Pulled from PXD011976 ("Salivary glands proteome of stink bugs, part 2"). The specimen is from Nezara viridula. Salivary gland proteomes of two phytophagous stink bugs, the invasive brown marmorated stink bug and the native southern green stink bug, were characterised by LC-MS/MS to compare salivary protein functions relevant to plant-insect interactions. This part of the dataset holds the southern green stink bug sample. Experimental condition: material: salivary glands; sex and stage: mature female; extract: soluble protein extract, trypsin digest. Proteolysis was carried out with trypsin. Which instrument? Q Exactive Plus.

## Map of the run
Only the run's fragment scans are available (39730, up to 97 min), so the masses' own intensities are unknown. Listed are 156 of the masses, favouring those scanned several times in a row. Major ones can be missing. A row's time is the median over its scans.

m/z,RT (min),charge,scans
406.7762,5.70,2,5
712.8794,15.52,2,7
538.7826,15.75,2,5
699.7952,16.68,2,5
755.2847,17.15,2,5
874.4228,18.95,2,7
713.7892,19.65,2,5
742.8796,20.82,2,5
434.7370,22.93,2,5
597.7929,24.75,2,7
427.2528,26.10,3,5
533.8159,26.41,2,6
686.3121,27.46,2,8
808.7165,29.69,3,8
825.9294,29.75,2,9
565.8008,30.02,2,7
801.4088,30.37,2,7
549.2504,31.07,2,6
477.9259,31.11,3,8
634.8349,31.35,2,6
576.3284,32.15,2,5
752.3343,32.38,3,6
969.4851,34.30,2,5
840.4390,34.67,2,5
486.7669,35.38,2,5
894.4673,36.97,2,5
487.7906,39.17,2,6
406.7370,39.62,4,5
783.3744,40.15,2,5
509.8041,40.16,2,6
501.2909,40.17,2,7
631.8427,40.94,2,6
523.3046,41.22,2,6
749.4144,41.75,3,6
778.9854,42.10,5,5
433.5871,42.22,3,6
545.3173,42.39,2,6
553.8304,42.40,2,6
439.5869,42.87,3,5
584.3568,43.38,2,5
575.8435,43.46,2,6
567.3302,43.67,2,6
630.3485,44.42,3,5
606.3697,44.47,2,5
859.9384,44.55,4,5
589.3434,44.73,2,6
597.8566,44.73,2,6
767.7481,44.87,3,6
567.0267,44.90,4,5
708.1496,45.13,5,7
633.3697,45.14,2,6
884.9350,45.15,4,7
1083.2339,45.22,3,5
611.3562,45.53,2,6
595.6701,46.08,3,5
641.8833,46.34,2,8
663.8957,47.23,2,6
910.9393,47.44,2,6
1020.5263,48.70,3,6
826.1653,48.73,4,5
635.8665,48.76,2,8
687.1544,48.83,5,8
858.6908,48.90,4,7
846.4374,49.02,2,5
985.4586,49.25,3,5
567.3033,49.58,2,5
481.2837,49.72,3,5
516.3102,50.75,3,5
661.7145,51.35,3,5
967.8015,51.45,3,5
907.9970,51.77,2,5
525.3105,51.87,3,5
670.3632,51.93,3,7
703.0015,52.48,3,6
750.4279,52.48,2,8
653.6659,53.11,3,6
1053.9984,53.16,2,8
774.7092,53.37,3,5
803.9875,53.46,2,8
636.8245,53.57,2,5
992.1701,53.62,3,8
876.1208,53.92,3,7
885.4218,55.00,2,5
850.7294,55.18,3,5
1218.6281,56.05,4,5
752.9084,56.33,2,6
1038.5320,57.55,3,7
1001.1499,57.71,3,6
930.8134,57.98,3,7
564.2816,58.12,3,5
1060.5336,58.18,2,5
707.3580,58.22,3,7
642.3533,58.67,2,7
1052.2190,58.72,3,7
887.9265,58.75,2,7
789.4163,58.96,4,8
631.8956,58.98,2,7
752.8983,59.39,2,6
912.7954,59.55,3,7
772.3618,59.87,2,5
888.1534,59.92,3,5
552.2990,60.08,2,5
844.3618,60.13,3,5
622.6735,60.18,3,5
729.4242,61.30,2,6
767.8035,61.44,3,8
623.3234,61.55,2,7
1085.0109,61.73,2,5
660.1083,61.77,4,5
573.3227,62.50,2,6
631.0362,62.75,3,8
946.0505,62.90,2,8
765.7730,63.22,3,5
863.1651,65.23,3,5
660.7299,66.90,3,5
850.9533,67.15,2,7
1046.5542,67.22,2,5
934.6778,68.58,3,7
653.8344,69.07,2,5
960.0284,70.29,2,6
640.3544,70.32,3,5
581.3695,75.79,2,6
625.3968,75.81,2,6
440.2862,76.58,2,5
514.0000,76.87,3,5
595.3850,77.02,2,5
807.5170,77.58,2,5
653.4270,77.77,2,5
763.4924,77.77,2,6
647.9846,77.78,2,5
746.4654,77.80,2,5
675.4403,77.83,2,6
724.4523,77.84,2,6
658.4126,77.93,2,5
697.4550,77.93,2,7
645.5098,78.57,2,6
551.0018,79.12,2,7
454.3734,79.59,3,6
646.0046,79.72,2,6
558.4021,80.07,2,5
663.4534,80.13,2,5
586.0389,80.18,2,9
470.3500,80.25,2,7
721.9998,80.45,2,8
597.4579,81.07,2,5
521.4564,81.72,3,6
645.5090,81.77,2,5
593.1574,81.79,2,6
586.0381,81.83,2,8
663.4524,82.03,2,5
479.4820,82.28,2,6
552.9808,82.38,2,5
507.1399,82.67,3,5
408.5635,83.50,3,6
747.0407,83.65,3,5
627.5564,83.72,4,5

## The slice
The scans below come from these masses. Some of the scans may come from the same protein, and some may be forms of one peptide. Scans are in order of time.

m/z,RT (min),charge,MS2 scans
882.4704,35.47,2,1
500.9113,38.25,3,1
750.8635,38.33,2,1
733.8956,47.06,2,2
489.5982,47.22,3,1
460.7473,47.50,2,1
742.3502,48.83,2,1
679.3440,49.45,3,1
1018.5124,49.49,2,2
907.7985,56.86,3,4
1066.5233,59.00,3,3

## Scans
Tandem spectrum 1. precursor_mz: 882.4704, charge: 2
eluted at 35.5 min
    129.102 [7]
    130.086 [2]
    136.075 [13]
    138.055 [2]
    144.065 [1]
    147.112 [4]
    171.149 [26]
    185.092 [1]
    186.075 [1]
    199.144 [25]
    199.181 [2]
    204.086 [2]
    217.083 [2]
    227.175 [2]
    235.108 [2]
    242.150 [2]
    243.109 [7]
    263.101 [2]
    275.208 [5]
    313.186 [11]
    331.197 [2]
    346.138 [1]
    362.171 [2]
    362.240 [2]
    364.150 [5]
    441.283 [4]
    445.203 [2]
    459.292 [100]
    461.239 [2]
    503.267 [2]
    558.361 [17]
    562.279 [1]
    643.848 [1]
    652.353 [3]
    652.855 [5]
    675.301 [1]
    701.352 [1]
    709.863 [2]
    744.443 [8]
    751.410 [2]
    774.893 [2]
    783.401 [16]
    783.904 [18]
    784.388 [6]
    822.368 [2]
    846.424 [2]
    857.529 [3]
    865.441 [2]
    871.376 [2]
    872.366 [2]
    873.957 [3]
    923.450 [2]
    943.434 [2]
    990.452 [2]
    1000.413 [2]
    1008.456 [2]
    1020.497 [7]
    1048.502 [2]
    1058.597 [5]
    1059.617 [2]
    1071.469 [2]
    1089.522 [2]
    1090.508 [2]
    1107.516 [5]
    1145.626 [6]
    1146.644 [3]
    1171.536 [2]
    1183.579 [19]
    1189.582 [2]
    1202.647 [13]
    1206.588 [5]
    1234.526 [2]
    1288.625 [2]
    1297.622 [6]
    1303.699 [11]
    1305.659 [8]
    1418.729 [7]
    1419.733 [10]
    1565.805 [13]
Top candidate: VVFDTGSSNLWVPSKK
Reliability: almost certain
Peak annotations: y1-H2O 129.10; y1-NH3 130.09; y1 147.11; a2 171.15; int. PS 185.09; b2 199.14; int. DT 217.08; int. FD-CO 235.11; int. FD 263.10; y2 275.21; int. PSK 313.19; int. GSSN 346.14; int. VFD 362.17; y3 362.24; int. FDT 364.15; y4-H2O 441.28; y4 459.29; b4 461.24; y5 558.36; b5 562.28; y12-NH3++ 643.85; y12++ 652.35; y13-NH3++ 701.35; y13++ 709.86; y6 744.44; y14-NH3++ 774.89; y14++ 783.40; y14++ isotope 783.90; y7 857.53; prec-NH3++ 873.96; b10 1020.50; y9 1058.60; y10 1145.63; y11 1202.65; b11 1206.59; b12-NH3 1288.63; y12 1303.70; b12 1305.66; y13 1418.73; y13 isotope 1419.73; y14 1565.81

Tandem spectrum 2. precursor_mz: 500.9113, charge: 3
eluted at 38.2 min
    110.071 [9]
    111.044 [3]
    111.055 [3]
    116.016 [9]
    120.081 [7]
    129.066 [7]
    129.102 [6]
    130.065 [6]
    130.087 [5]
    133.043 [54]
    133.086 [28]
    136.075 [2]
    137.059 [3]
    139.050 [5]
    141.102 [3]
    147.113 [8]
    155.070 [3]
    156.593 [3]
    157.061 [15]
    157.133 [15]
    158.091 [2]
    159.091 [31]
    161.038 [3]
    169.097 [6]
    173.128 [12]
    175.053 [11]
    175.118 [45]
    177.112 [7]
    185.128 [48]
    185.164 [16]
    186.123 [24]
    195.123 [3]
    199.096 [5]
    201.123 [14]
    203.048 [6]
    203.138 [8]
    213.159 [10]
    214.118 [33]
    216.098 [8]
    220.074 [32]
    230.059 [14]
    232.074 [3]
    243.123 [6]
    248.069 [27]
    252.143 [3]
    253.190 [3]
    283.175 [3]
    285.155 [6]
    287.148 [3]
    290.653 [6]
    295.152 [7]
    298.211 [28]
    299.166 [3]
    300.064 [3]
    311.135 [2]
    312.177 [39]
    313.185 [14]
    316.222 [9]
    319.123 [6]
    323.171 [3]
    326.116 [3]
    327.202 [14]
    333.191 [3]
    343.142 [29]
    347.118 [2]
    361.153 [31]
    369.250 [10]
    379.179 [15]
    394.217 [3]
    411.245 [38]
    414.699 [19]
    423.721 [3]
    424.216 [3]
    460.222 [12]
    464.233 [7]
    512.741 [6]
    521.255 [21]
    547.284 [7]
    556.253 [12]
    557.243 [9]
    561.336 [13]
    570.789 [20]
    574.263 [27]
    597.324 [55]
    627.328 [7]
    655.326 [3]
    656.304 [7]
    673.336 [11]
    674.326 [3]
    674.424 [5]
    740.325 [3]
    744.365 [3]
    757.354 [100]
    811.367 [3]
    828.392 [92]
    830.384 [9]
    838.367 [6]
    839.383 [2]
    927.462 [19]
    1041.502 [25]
Top candidate: C(cam)SLVNVAC(cam)WVHR
Reliability: almost certain
Peak annotations: imm. H 110.07; a1 133.04; y2++ 156.59; y1-NH3 158.09; imm. W 159.09; int. SL-CO 173.13; y1 175.12; int. LV-CO 185.16; int. VN-CO 186.12; int. SL 201.12; int. LV 213.16; int. VN 214.12; a2 220.07; b2-H2O 230.06; int. AC(cam) 232.07; b2 248.07; int. NVA 285.16; y4-NH3++ 290.65; y2-NH3 295.15; y4++ 299.17; y2 312.18; int. VNV 313.19; int. C(cam)W-CO 319.12; int. LVN 327.20; b3-H2O 343.14; int. C(cam)W 347.12; b3 361.15; y5++ 379.18; y3-NH3 394.22; y3 411.25; y6++ 414.70; b4 460.22; y7++ 464.23; y8-NH3++ 512.74; y8++ 521.26; b5-H2O 556.25; b5-NH3 557.24; y9++ 570.79; b5 574.26; y4 597.32; y10++ 627.33; b6-H2O 655.33; b6-NH3 656.30; b6 673.34; y5-NH3 740.33; b7 744.37; y5 757.35; y6-NH3 811.37; y6 828.39; y7 927.46; y8 1041.50

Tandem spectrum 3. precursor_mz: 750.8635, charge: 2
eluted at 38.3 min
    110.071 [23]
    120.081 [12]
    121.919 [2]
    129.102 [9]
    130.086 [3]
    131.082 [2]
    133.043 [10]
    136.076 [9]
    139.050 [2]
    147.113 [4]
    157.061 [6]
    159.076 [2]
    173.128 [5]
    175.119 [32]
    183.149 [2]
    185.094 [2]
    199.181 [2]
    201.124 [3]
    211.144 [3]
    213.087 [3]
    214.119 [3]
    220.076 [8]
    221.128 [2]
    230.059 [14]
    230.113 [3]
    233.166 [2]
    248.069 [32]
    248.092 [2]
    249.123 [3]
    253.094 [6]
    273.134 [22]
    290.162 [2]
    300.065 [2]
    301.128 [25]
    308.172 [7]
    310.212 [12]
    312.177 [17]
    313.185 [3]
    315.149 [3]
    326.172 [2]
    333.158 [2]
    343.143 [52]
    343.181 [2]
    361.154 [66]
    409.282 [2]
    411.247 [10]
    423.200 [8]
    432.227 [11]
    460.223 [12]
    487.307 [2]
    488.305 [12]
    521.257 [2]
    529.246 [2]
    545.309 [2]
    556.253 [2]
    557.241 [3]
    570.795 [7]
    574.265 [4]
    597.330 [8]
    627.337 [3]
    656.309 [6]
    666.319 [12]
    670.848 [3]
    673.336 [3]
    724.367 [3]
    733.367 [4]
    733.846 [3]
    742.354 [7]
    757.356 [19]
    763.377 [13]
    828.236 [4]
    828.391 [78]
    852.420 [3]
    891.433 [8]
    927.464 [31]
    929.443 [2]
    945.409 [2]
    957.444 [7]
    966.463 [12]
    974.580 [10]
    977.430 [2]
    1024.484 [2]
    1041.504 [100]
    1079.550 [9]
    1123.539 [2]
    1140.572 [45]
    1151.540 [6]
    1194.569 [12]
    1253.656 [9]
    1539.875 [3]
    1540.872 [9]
The same neutral mass as scan 2, in a different charge state and at about the same time. Recurring here: scan 2's y4, y5, y6, y7, y8, y8++, y9++ and y10++.
Top candidate: C(cam)SLVNVAC(cam)WVHR
Reliability: almost certain
Peak annotations: imm. H 110.07; a1 133.04; int. SL-CO 173.13; y1 175.12; int. SL 201.12; int. VN 214.12; a2 220.08; b2-H2O 230.06; b2 248.07; y2 312.18; int. VNV 313.19; a3 333.16; b3-H2O 343.14; b3 361.15; y3 411.25; a4 432.23; b4 460.22; y8++ 521.26; b5-H2O 556.25; b5-NH3 557.24; y9++ 570.80; b5 574.27; y4 597.33; y10++ 627.34; b6-NH3 656.31; y11++ 670.85; b6 673.34; prec-NH3++ 742.35; y5 757.36; y6 828.39; y7 927.46; y8-NH3 1024.48; y8 1041.50; y9-NH3 1123.54; y9 1140.57; y10 1253.66

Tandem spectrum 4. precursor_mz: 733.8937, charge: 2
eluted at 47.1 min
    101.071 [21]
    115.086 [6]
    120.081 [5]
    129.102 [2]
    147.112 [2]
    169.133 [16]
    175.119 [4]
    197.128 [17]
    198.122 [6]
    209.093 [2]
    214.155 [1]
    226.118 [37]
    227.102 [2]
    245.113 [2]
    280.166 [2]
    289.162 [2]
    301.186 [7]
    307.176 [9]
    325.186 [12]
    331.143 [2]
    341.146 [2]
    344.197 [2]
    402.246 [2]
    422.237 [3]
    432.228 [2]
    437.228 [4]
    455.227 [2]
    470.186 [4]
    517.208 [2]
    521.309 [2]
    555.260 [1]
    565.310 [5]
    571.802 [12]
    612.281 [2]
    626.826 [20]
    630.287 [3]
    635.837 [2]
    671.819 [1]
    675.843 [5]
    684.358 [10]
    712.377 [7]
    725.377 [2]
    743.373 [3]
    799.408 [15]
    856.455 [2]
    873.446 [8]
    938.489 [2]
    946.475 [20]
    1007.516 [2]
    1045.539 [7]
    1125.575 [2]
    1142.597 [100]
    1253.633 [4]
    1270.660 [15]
Top candidate: VPQPVFSFYLNR
Reliability: almost certain
Peak annotations: imm. Q 101.07; imm. F 120.08; a2 169.13; y1 175.12; b2 197.13; int. PQ-CO 198.12; int. PQ 226.12; y2 289.16; b3-H2O 307.18; b3 325.19; int. PVF 344.20; y3 402.25; b4 422.24; b5 521.31; y4 565.31; y9++ 571.80; y10-H2O++ 626.83; y10++ 635.84; y11-NH3++ 675.84; y11++ 684.36; y5 712.38; prec-NH3++ 725.38; y6 799.41; y7 946.48; y8 1045.54; y9-NH3 1125.58; y9 1142.60; y10-NH3 1253.63; y10 1270.66
Probable co-eluting peptide: C(cam)GLGELILPENEPGSSIMPGK/3 at m/z 733.37, with y1 147.11; y3 301.19; b3 331.14; y4 432.23; b5 517.21; b6 630.29; b7 743.37; b8 856.46; y9 873.45

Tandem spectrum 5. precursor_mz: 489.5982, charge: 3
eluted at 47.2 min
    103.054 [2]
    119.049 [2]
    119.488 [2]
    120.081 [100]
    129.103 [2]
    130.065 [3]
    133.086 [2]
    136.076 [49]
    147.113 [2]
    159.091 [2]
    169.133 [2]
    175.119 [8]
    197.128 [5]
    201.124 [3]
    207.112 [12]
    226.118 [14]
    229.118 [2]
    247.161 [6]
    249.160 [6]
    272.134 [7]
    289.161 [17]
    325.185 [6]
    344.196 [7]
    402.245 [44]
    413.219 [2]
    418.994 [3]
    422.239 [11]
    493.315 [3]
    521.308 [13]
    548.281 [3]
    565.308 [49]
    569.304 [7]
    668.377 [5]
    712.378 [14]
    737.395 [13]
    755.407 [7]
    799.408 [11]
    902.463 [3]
The same neutral mass as scan 4, in a different charge state and at about the same time. Recurring here: that scan's b4, b5, y1, y2, y3, y4, y5 and y6.
Top candidate: VPQPVFSFYLNR
Reliability: almost certain
Peak annotations: imm. F 120.08; imm. Y 136.08; a2 169.13; y1 175.12; b2 197.13; int. PQ 226.12; y2-NH3 272.13; y2 289.16; b3 325.19; int. PVF 344.20; y3 402.25; b4 422.24; a5 493.32; b5 521.31; y4-NH3 548.28; y4 565.31; int. PQPVF 569.30; b6 668.38; y5 712.38; b7-H2O 737.40; b7 755.41; y6 799.41

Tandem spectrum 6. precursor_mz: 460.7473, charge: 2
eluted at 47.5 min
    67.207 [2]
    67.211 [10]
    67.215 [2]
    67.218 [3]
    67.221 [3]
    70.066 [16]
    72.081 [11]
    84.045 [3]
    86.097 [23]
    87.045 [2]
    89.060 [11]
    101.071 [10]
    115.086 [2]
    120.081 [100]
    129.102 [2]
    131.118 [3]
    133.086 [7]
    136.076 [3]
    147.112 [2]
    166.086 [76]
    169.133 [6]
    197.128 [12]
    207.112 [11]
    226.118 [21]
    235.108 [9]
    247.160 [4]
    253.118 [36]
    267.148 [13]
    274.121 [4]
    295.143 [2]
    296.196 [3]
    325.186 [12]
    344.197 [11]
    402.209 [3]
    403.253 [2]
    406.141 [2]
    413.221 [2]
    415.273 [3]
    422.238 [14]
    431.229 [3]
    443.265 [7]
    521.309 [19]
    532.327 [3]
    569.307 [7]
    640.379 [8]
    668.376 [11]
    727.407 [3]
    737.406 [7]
Relative to scan 5, the neutral mass is about 546.29 Da lighter. Recurring here: that scan's b2, b3, b4, b5 and b6. Moved by the same mass: that scan's y5 to 166.09 (y1 here), y6 to 253.12 (y2 here).
Top candidate: VPQPVFSF
Reliability: almost certain
Peak annotations: imm. P 70.07; imm. V 72.08; imm. Q-NH3 84.05; imm. Q 101.07; imm. F 120.08; y1 166.09; a2 169.13; b2 197.13; int. PQ 226.12; y2-H2O 235.11; y2 253.12; b3 325.19; int. PVF 344.20; b4 422.24; int. PVFS 431.23; b5 521.31; int. PQPVF 569.31; a6 640.38; b6 668.38

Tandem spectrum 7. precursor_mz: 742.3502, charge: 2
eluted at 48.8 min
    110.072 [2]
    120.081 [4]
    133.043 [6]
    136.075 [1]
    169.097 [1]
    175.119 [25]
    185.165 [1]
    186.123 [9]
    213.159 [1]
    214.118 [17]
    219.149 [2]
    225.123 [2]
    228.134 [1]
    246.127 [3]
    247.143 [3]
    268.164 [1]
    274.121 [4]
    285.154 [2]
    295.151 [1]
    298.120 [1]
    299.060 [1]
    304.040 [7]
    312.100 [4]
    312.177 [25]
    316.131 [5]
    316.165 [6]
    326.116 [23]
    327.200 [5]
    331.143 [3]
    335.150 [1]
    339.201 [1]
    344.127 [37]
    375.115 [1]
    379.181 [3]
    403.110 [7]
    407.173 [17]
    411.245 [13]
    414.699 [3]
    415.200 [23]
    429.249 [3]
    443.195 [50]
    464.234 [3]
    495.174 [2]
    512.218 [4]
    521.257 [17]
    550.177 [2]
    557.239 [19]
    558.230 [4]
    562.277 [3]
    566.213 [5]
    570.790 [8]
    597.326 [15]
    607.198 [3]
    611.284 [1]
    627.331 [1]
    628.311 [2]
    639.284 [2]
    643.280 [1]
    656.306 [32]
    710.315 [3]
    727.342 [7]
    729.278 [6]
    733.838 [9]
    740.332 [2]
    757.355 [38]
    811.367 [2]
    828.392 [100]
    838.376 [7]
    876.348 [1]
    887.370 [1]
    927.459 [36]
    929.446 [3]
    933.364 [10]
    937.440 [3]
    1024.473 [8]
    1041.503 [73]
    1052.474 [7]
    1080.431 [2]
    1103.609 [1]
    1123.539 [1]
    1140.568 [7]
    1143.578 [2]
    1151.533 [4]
Relative to scan 2, this peptide measures about 17.03 Da lighter. Recurring here: scan 2's y6, y6++, y7, y7++, y8, y8++, y9++ and y10++. Shifted by that mass: that scan's b3 to 344.13, b4 to 443.20, b5 to 557.24, b6 to 656.31, b7 to 727.34.
Top candidate: C(pyrocam)SLVNVAC(cam)WVHR
Reliability: more likely than not
Peak annotations: imm. H 110.07; imm. C(cam) 133.04; y1 175.12; int. LV-CO 185.17; int. VN-CO 186.12; int. LV 213.16; int. VN 214.12; int. NVA 285.15; y2-NH3 295.15; y2 312.18; a3 316.13; b3-H2O 326.12; int. LVN 327.20; int. VAC(cam) 331.14; b3 344.13; y3 411.25; y6++ 414.70; a4 415.20; b4 443.20; y7++ 464.23; y8++ 521.26; b5 557.24; y9-NH3++ 562.28; y9++ 570.79; y4 597.33; y10++ 627.33; a6 628.31; b6-NH3 639.28; b6 656.31; b7-NH3 710.32; b7 727.34; prec-NH3++ 733.84; y5-NH3 740.33; y5 757.36; y6-NH3 811.37; y6 828.39; b8 887.37; y7 927.46; y8-NH3 1024.47; y8 1041.50; y9-NH3 1123.54; y9 1140.57

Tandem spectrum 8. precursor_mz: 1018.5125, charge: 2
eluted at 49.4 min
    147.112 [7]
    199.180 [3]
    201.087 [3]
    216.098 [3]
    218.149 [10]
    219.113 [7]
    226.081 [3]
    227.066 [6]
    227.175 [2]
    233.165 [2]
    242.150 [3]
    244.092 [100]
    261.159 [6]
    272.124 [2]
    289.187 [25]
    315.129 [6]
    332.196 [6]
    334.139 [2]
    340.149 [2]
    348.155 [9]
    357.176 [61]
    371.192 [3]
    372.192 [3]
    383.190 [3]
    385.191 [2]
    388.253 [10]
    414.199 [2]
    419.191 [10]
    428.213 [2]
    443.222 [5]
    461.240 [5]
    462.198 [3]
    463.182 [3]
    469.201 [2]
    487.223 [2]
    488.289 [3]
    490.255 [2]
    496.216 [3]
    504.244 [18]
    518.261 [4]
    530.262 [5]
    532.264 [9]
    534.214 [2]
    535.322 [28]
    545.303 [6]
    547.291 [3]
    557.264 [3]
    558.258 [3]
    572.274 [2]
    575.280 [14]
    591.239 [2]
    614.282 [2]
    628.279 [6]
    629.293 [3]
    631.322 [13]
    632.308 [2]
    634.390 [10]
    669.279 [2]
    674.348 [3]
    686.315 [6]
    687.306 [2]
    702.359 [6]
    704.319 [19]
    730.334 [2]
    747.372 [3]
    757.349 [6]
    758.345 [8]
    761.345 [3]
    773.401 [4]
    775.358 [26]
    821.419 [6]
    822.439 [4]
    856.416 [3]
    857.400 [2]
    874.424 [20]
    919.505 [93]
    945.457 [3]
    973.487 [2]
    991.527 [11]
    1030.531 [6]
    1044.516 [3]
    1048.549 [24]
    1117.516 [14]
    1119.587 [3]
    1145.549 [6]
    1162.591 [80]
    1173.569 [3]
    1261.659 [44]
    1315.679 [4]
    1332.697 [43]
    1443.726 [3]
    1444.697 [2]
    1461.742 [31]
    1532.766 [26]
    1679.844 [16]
Top candidate: DQIFAEAVNEPGMVFVAAK
Reliability: almost certain
Peak annotations: y1 147.11; int. AE 201.09; a2 216.10; y2 218.15; int. FA 219.11; b2-H2O 226.08; b2-NH3 227.07; int. IF-CO 233.17; int. QI 242.15; b2 244.09; int. IF 261.16; int. AEA 272.12; y3 289.19; int. IFA 332.20; b3-NH3 340.15; int. FAE 348.16; b3 357.18; int. AEAV 371.19; int. PGMV 385.19; y4 388.25; int. EAVN 414.20; int. FAEA 419.19; int. IFAE 461.24; b4-NH3 487.22; b4 504.24; y5 535.32; b5-H2O 557.26; b5-NH3 558.26; b5 575.28; int. PGMVFV 631.32; y6 634.39; b6-H2O 686.32; b6 704.32; b7-H2O 757.35; b7 775.36; b8-H2O 856.42; b8-NH3 857.40; b8 874.42; y9 919.51; y10-H2O 1030.53; y10 1048.55; b10 1117.52; y11-NH3 1145.55; y11 1162.59; y12 1261.66; y13-NH3 1315.68; y13 1332.70; y14-H2O 1443.73; y14-NH3 1444.70; y14 1461.74; y15 1532.77; y16 1679.84

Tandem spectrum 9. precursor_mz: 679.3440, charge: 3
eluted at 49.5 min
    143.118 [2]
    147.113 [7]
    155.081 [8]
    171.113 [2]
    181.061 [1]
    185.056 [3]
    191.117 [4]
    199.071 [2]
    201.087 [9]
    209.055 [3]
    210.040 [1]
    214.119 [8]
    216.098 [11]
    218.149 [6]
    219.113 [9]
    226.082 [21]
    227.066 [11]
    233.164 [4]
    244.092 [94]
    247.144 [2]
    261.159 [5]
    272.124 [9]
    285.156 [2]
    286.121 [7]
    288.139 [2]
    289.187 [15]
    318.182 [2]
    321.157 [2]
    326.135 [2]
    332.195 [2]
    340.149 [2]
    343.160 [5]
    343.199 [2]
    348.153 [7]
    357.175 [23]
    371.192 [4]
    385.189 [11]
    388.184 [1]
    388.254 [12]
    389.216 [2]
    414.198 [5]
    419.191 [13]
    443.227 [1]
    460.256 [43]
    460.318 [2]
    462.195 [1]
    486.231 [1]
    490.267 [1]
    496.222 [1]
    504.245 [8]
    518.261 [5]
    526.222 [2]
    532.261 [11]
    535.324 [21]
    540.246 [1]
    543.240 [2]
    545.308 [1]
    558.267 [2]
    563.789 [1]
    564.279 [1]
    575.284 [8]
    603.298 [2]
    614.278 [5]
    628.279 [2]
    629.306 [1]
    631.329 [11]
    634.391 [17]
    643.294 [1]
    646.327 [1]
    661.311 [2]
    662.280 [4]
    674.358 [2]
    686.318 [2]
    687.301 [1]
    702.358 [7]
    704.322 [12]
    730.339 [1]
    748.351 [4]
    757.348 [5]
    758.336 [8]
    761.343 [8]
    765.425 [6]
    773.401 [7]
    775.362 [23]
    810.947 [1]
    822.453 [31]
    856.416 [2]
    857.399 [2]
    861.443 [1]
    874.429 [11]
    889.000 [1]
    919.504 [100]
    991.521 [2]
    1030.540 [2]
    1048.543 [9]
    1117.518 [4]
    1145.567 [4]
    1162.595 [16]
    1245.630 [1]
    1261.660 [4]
The same neutral mass as scan 8, at another charge and at about the same time. Recurring here: scan 8's y3, y4, y5, y6, y9, y10, y11 and y12.
Top candidate: DQIFAEAVNEPGMVFVAAK
Reliability: almost certain
Peak annotations: int. AV-CO 143.12; y1 147.11; int. PG 155.08; int. AV 171.11; int. FA-CO 191.12; int. AE 201.09; int. VN 214.12; a2 216.10; y2 218.15; int. FA 219.11; b2-H2O 226.08; b2-NH3 227.07; int. IF-CO 233.16; b2 244.09; int. VF 247.14; int. IF 261.16; int. AEA 272.12; int. AVN 285.16; int. PGM 286.12; int. GMV 288.14; y3 289.19; int. FVA 318.18; int. IFA 332.20; b3-NH3 340.15; int. VNE 343.16; int. FAE 348.15; b3 357.18; int. AEAV 371.19; int. PGMV 385.19; y4 388.25; int. QIF 389.22; int. EAVN 414.20; int. FAEA 419.19; y9++ 460.26; b4-H2O 486.23; b4 504.25; int. PGMVF 532.26; y5 535.32; b5 575.28; y12++ 631.33; y6 634.39; b6-H2O 686.32; b6-NH3 687.30; b6 704.32; b7-H2O 757.35; b7-NH3 758.34; y7 765.43; b7 775.36; y8 822.45; b8-H2O 856.42; b8-NH3 857.40; b8 874.43; y9 919.50; y10-H2O 1030.54; y10 1048.54; b10 1117.52; y11-NH3 1145.57; y11 1162.60; y12 1261.66

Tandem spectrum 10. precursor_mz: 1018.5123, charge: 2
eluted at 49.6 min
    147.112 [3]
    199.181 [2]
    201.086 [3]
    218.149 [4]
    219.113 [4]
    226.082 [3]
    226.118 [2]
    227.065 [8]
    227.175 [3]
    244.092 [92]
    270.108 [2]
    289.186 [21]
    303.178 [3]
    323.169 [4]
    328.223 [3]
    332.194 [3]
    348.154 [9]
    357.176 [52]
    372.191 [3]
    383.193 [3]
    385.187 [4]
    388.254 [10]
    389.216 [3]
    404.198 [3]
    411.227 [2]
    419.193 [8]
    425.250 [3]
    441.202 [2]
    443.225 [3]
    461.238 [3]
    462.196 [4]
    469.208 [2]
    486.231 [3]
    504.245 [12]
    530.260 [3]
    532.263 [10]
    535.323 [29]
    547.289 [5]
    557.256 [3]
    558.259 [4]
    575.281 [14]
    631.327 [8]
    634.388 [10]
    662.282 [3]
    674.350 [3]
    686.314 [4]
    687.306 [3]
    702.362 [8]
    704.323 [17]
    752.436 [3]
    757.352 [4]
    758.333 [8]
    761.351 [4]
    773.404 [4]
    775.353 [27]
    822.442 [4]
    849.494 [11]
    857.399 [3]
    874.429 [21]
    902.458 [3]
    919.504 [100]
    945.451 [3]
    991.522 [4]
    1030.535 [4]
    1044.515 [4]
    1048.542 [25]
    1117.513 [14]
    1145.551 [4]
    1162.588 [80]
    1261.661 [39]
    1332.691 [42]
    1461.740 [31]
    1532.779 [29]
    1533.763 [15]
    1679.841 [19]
The same neutral mass as scan 9, at another charge and at about the same time. Shared peaks include that scan's y4, y5, y6, y9, y10, y11, y12 and y12++.
Top candidate: DQIFAEAVNEPGMVFVAAK
Reliability: almost certain
Peak annotations: y1 147.11; int. AE 201.09; y2 218.15; int. FA 219.11; b2-H2O 226.08; b2-NH3 227.07; b2 244.09; y3 289.19; int. IFA 332.19; int. FAE 348.15; b3 357.18; int. PGMV 385.19; y4 388.25; int. QIF 389.22; int. FAEA 419.19; int. IFAE 461.24; b4-H2O 486.23; b4 504.25; y5 535.32; a5 547.29; b5-NH3 558.26; b5 575.28; y12++ 631.33; y6 634.39; b6-H2O 686.31; b6 704.32; b7-H2O 757.35; b7-NH3 758.33; b7 775.35; b8-NH3 857.40; b8 874.43; y9 919.50; y10-H2O 1030.54; y10 1048.54; b10 1117.51; y11 1162.59; y12 1261.66; y13 1332.69; y14 1461.74; y15 1532.78; y16 1679.84

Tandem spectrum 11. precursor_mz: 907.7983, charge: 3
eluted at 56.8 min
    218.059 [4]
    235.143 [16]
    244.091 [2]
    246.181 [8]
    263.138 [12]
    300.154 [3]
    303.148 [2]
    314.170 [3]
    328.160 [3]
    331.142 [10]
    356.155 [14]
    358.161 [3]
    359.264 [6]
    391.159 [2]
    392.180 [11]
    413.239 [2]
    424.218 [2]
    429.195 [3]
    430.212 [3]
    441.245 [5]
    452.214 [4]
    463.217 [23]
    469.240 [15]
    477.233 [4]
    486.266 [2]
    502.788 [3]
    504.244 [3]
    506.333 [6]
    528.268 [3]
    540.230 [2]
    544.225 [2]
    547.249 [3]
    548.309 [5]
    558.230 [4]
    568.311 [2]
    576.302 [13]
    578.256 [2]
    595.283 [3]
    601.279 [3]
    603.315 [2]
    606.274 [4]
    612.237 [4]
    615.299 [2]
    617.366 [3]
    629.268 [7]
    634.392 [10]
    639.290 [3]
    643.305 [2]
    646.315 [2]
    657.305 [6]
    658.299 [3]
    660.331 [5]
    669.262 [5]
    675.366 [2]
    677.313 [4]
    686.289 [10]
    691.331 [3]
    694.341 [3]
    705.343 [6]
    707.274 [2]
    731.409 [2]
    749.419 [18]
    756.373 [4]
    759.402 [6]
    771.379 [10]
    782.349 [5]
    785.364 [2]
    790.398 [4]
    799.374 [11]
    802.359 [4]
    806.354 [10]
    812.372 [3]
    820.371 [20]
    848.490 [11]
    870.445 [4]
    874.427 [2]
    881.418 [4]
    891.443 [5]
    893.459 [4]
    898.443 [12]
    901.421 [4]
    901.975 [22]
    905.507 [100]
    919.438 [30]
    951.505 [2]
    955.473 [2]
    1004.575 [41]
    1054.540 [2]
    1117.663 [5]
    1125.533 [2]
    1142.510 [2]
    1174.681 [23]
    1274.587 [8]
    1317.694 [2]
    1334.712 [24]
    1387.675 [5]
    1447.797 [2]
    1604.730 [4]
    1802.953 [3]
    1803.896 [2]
Top candidate: no confident match

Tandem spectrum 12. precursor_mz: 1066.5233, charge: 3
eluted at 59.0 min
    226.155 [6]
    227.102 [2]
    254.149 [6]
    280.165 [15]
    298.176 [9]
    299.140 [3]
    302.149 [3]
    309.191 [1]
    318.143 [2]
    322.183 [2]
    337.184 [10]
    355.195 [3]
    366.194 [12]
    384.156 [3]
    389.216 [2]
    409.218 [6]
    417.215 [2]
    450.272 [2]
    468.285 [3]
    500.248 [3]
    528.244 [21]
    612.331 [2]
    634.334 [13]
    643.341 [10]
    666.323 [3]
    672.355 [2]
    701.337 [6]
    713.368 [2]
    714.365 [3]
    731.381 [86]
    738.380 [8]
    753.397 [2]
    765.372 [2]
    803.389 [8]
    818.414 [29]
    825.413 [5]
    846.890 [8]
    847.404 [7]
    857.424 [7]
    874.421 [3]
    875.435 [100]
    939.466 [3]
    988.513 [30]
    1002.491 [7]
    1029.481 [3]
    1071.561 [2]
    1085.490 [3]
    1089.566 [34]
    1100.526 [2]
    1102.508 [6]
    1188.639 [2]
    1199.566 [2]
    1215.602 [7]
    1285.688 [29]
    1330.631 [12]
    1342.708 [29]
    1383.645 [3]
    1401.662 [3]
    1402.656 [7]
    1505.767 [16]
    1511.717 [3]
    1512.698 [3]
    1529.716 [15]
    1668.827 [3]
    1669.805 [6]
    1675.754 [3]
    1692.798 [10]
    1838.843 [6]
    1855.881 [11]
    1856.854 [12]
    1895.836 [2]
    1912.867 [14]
Top candidate: GPFPEPLSNYLDAQYYGPVTLGSPPQSFR
Reliability: almost certain
Peak annotations: int. PE 227.10; int. GPV 254.15; int. PLS-H2O 280.17; int. PLS 298.18; b3 302.15; int. YGP 318.14; y2 322.18; int. GPVT 355.20; y6++ 366.19; int. YYG 384.16; y3 409.22; int. YGPV 417.22; a5 500.25; b5 528.24; y5 634.33; y12++ 643.34; y6-H2O 713.37; y6-NH3 714.37; y6 731.38; b7 738.38; y14++ 753.40; y7 818.41; b8 825.41; y8-H2O 857.42; y8 875.44; b9 939.47; y9 988.51; y10-H2O 1071.56; b10-NH3 1085.49; y10 1089.57; b10 1102.51; y11 1188.64; b11 1215.60; y12 1285.69; b12 1330.63; y13 1342.71; b13-H2O 1383.65; b13 1401.66; y14 1505.77; b14-H2O 1511.72; b14-NH3 1512.70; b14 1529.72; y15 1668.83; b15-NH3 1675.75; b15 1692.80; b16-NH3 1838.84; b17-NH3 1895.84; b17 1912.87

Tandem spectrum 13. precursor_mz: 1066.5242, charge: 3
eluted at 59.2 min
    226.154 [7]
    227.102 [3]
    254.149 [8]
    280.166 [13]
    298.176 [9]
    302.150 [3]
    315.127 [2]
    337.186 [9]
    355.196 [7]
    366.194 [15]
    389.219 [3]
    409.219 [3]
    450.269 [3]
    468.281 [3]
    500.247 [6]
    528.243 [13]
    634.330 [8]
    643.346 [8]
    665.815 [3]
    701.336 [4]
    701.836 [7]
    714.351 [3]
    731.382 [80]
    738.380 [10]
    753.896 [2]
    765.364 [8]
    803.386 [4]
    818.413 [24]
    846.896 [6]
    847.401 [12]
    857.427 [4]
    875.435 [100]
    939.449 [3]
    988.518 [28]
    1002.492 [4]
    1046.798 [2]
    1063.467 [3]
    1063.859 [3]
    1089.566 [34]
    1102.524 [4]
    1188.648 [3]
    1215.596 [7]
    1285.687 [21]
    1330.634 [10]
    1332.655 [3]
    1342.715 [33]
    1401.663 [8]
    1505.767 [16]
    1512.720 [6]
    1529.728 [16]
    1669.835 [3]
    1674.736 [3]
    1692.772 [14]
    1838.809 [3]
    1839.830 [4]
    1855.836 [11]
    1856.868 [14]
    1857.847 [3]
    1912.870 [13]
The same precursor as scan 12 and at about the same time. Recurring here: that scan's y8, y9, y10, y11, y12, y12++, y13 and y14.
Top candidate: GPFPEPLSNYLDAQYYGPVTLGSPPQSFR
Reliability: almost certain
Peak annotations: int. PE 227.10; int. GPV 254.15; int. PLS-H2O 280.17; int. PLS 298.18; b3 302.15; int. DAQ 315.13; int. GPVT 355.20; y6++ 366.19; y3 409.22; int. PVTLG 468.28; a5 500.25; b5 528.24; y5 634.33; y12++ 643.35; y6-NH3 714.35; y6 731.38; b7 738.38; y7 818.41; y8-H2O 857.43; y8 875.44; b9 939.45; y9 988.52; y10 1089.57; b10 1102.52; y11 1188.65; b11 1215.60; y12 1285.69; b12 1330.63; y13 1342.72; b13 1401.66; y14 1505.77; b14 1529.73; b15 1692.77; b16-NH3 1838.81; b16 1855.84; b17 1912.87

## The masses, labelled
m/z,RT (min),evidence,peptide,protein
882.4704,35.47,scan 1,VVFDTGSSNLWVPSKK,Peptidase A1 domain-containing protein (A0A9P0HI60)
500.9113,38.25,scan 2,C(cam)SLVNVAC(cam)WVHR,Peptidase A1 domain-containing protein (A0A9P0HI60)
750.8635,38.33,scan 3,C(cam)SLVNVAC(cam)WVHR,Peptidase A1 domain-containing protein (A0A9P0HI60)
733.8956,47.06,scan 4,VPQPVFSFYLNR,Peptidase A1 domain-containing protein (A0A9P0HI60)
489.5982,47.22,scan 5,VPQPVFSFYLNR,Peptidase A1 domain-containing protein (A0A9P0HI60)
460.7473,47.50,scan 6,VPQPVFSF,Peptidase A1 domain-containing protein (A0A9P0HI60)
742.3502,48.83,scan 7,C(pyrocam)SLVNVAC(cam)WVHR (uncertain),"Peptidase A1 domain-containing protein (A0A9P0HI60), if the peptide is right"
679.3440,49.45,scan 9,DQIFAEAVNEPGMVFVAAK,Peptidase A1 domain-containing protein (A0A9P0HI60)
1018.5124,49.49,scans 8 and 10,DQIFAEAVNEPGMVFVAAK,Peptidase A1 domain-containing protein (A0A9P0HI60)
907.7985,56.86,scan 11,unknown,-
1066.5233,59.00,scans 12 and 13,GPFPEPLSNYLDAQYYGPVTLGSPPQSFR,Peptidase A1 domain-containing protein (A0A9P0HI60)

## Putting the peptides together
- Scans 1, 2, 3, 4, 5, 6, 8, 9, 10, 12 and 13: 6 peptides of Peptidase A1 domain-containing protein (NEZAVI_LOCUS11363, A0A9P0HI60). These scans cover residues 62-118, 162-180 and 210-221 of its 317 residues. Scan 7 may belong here too.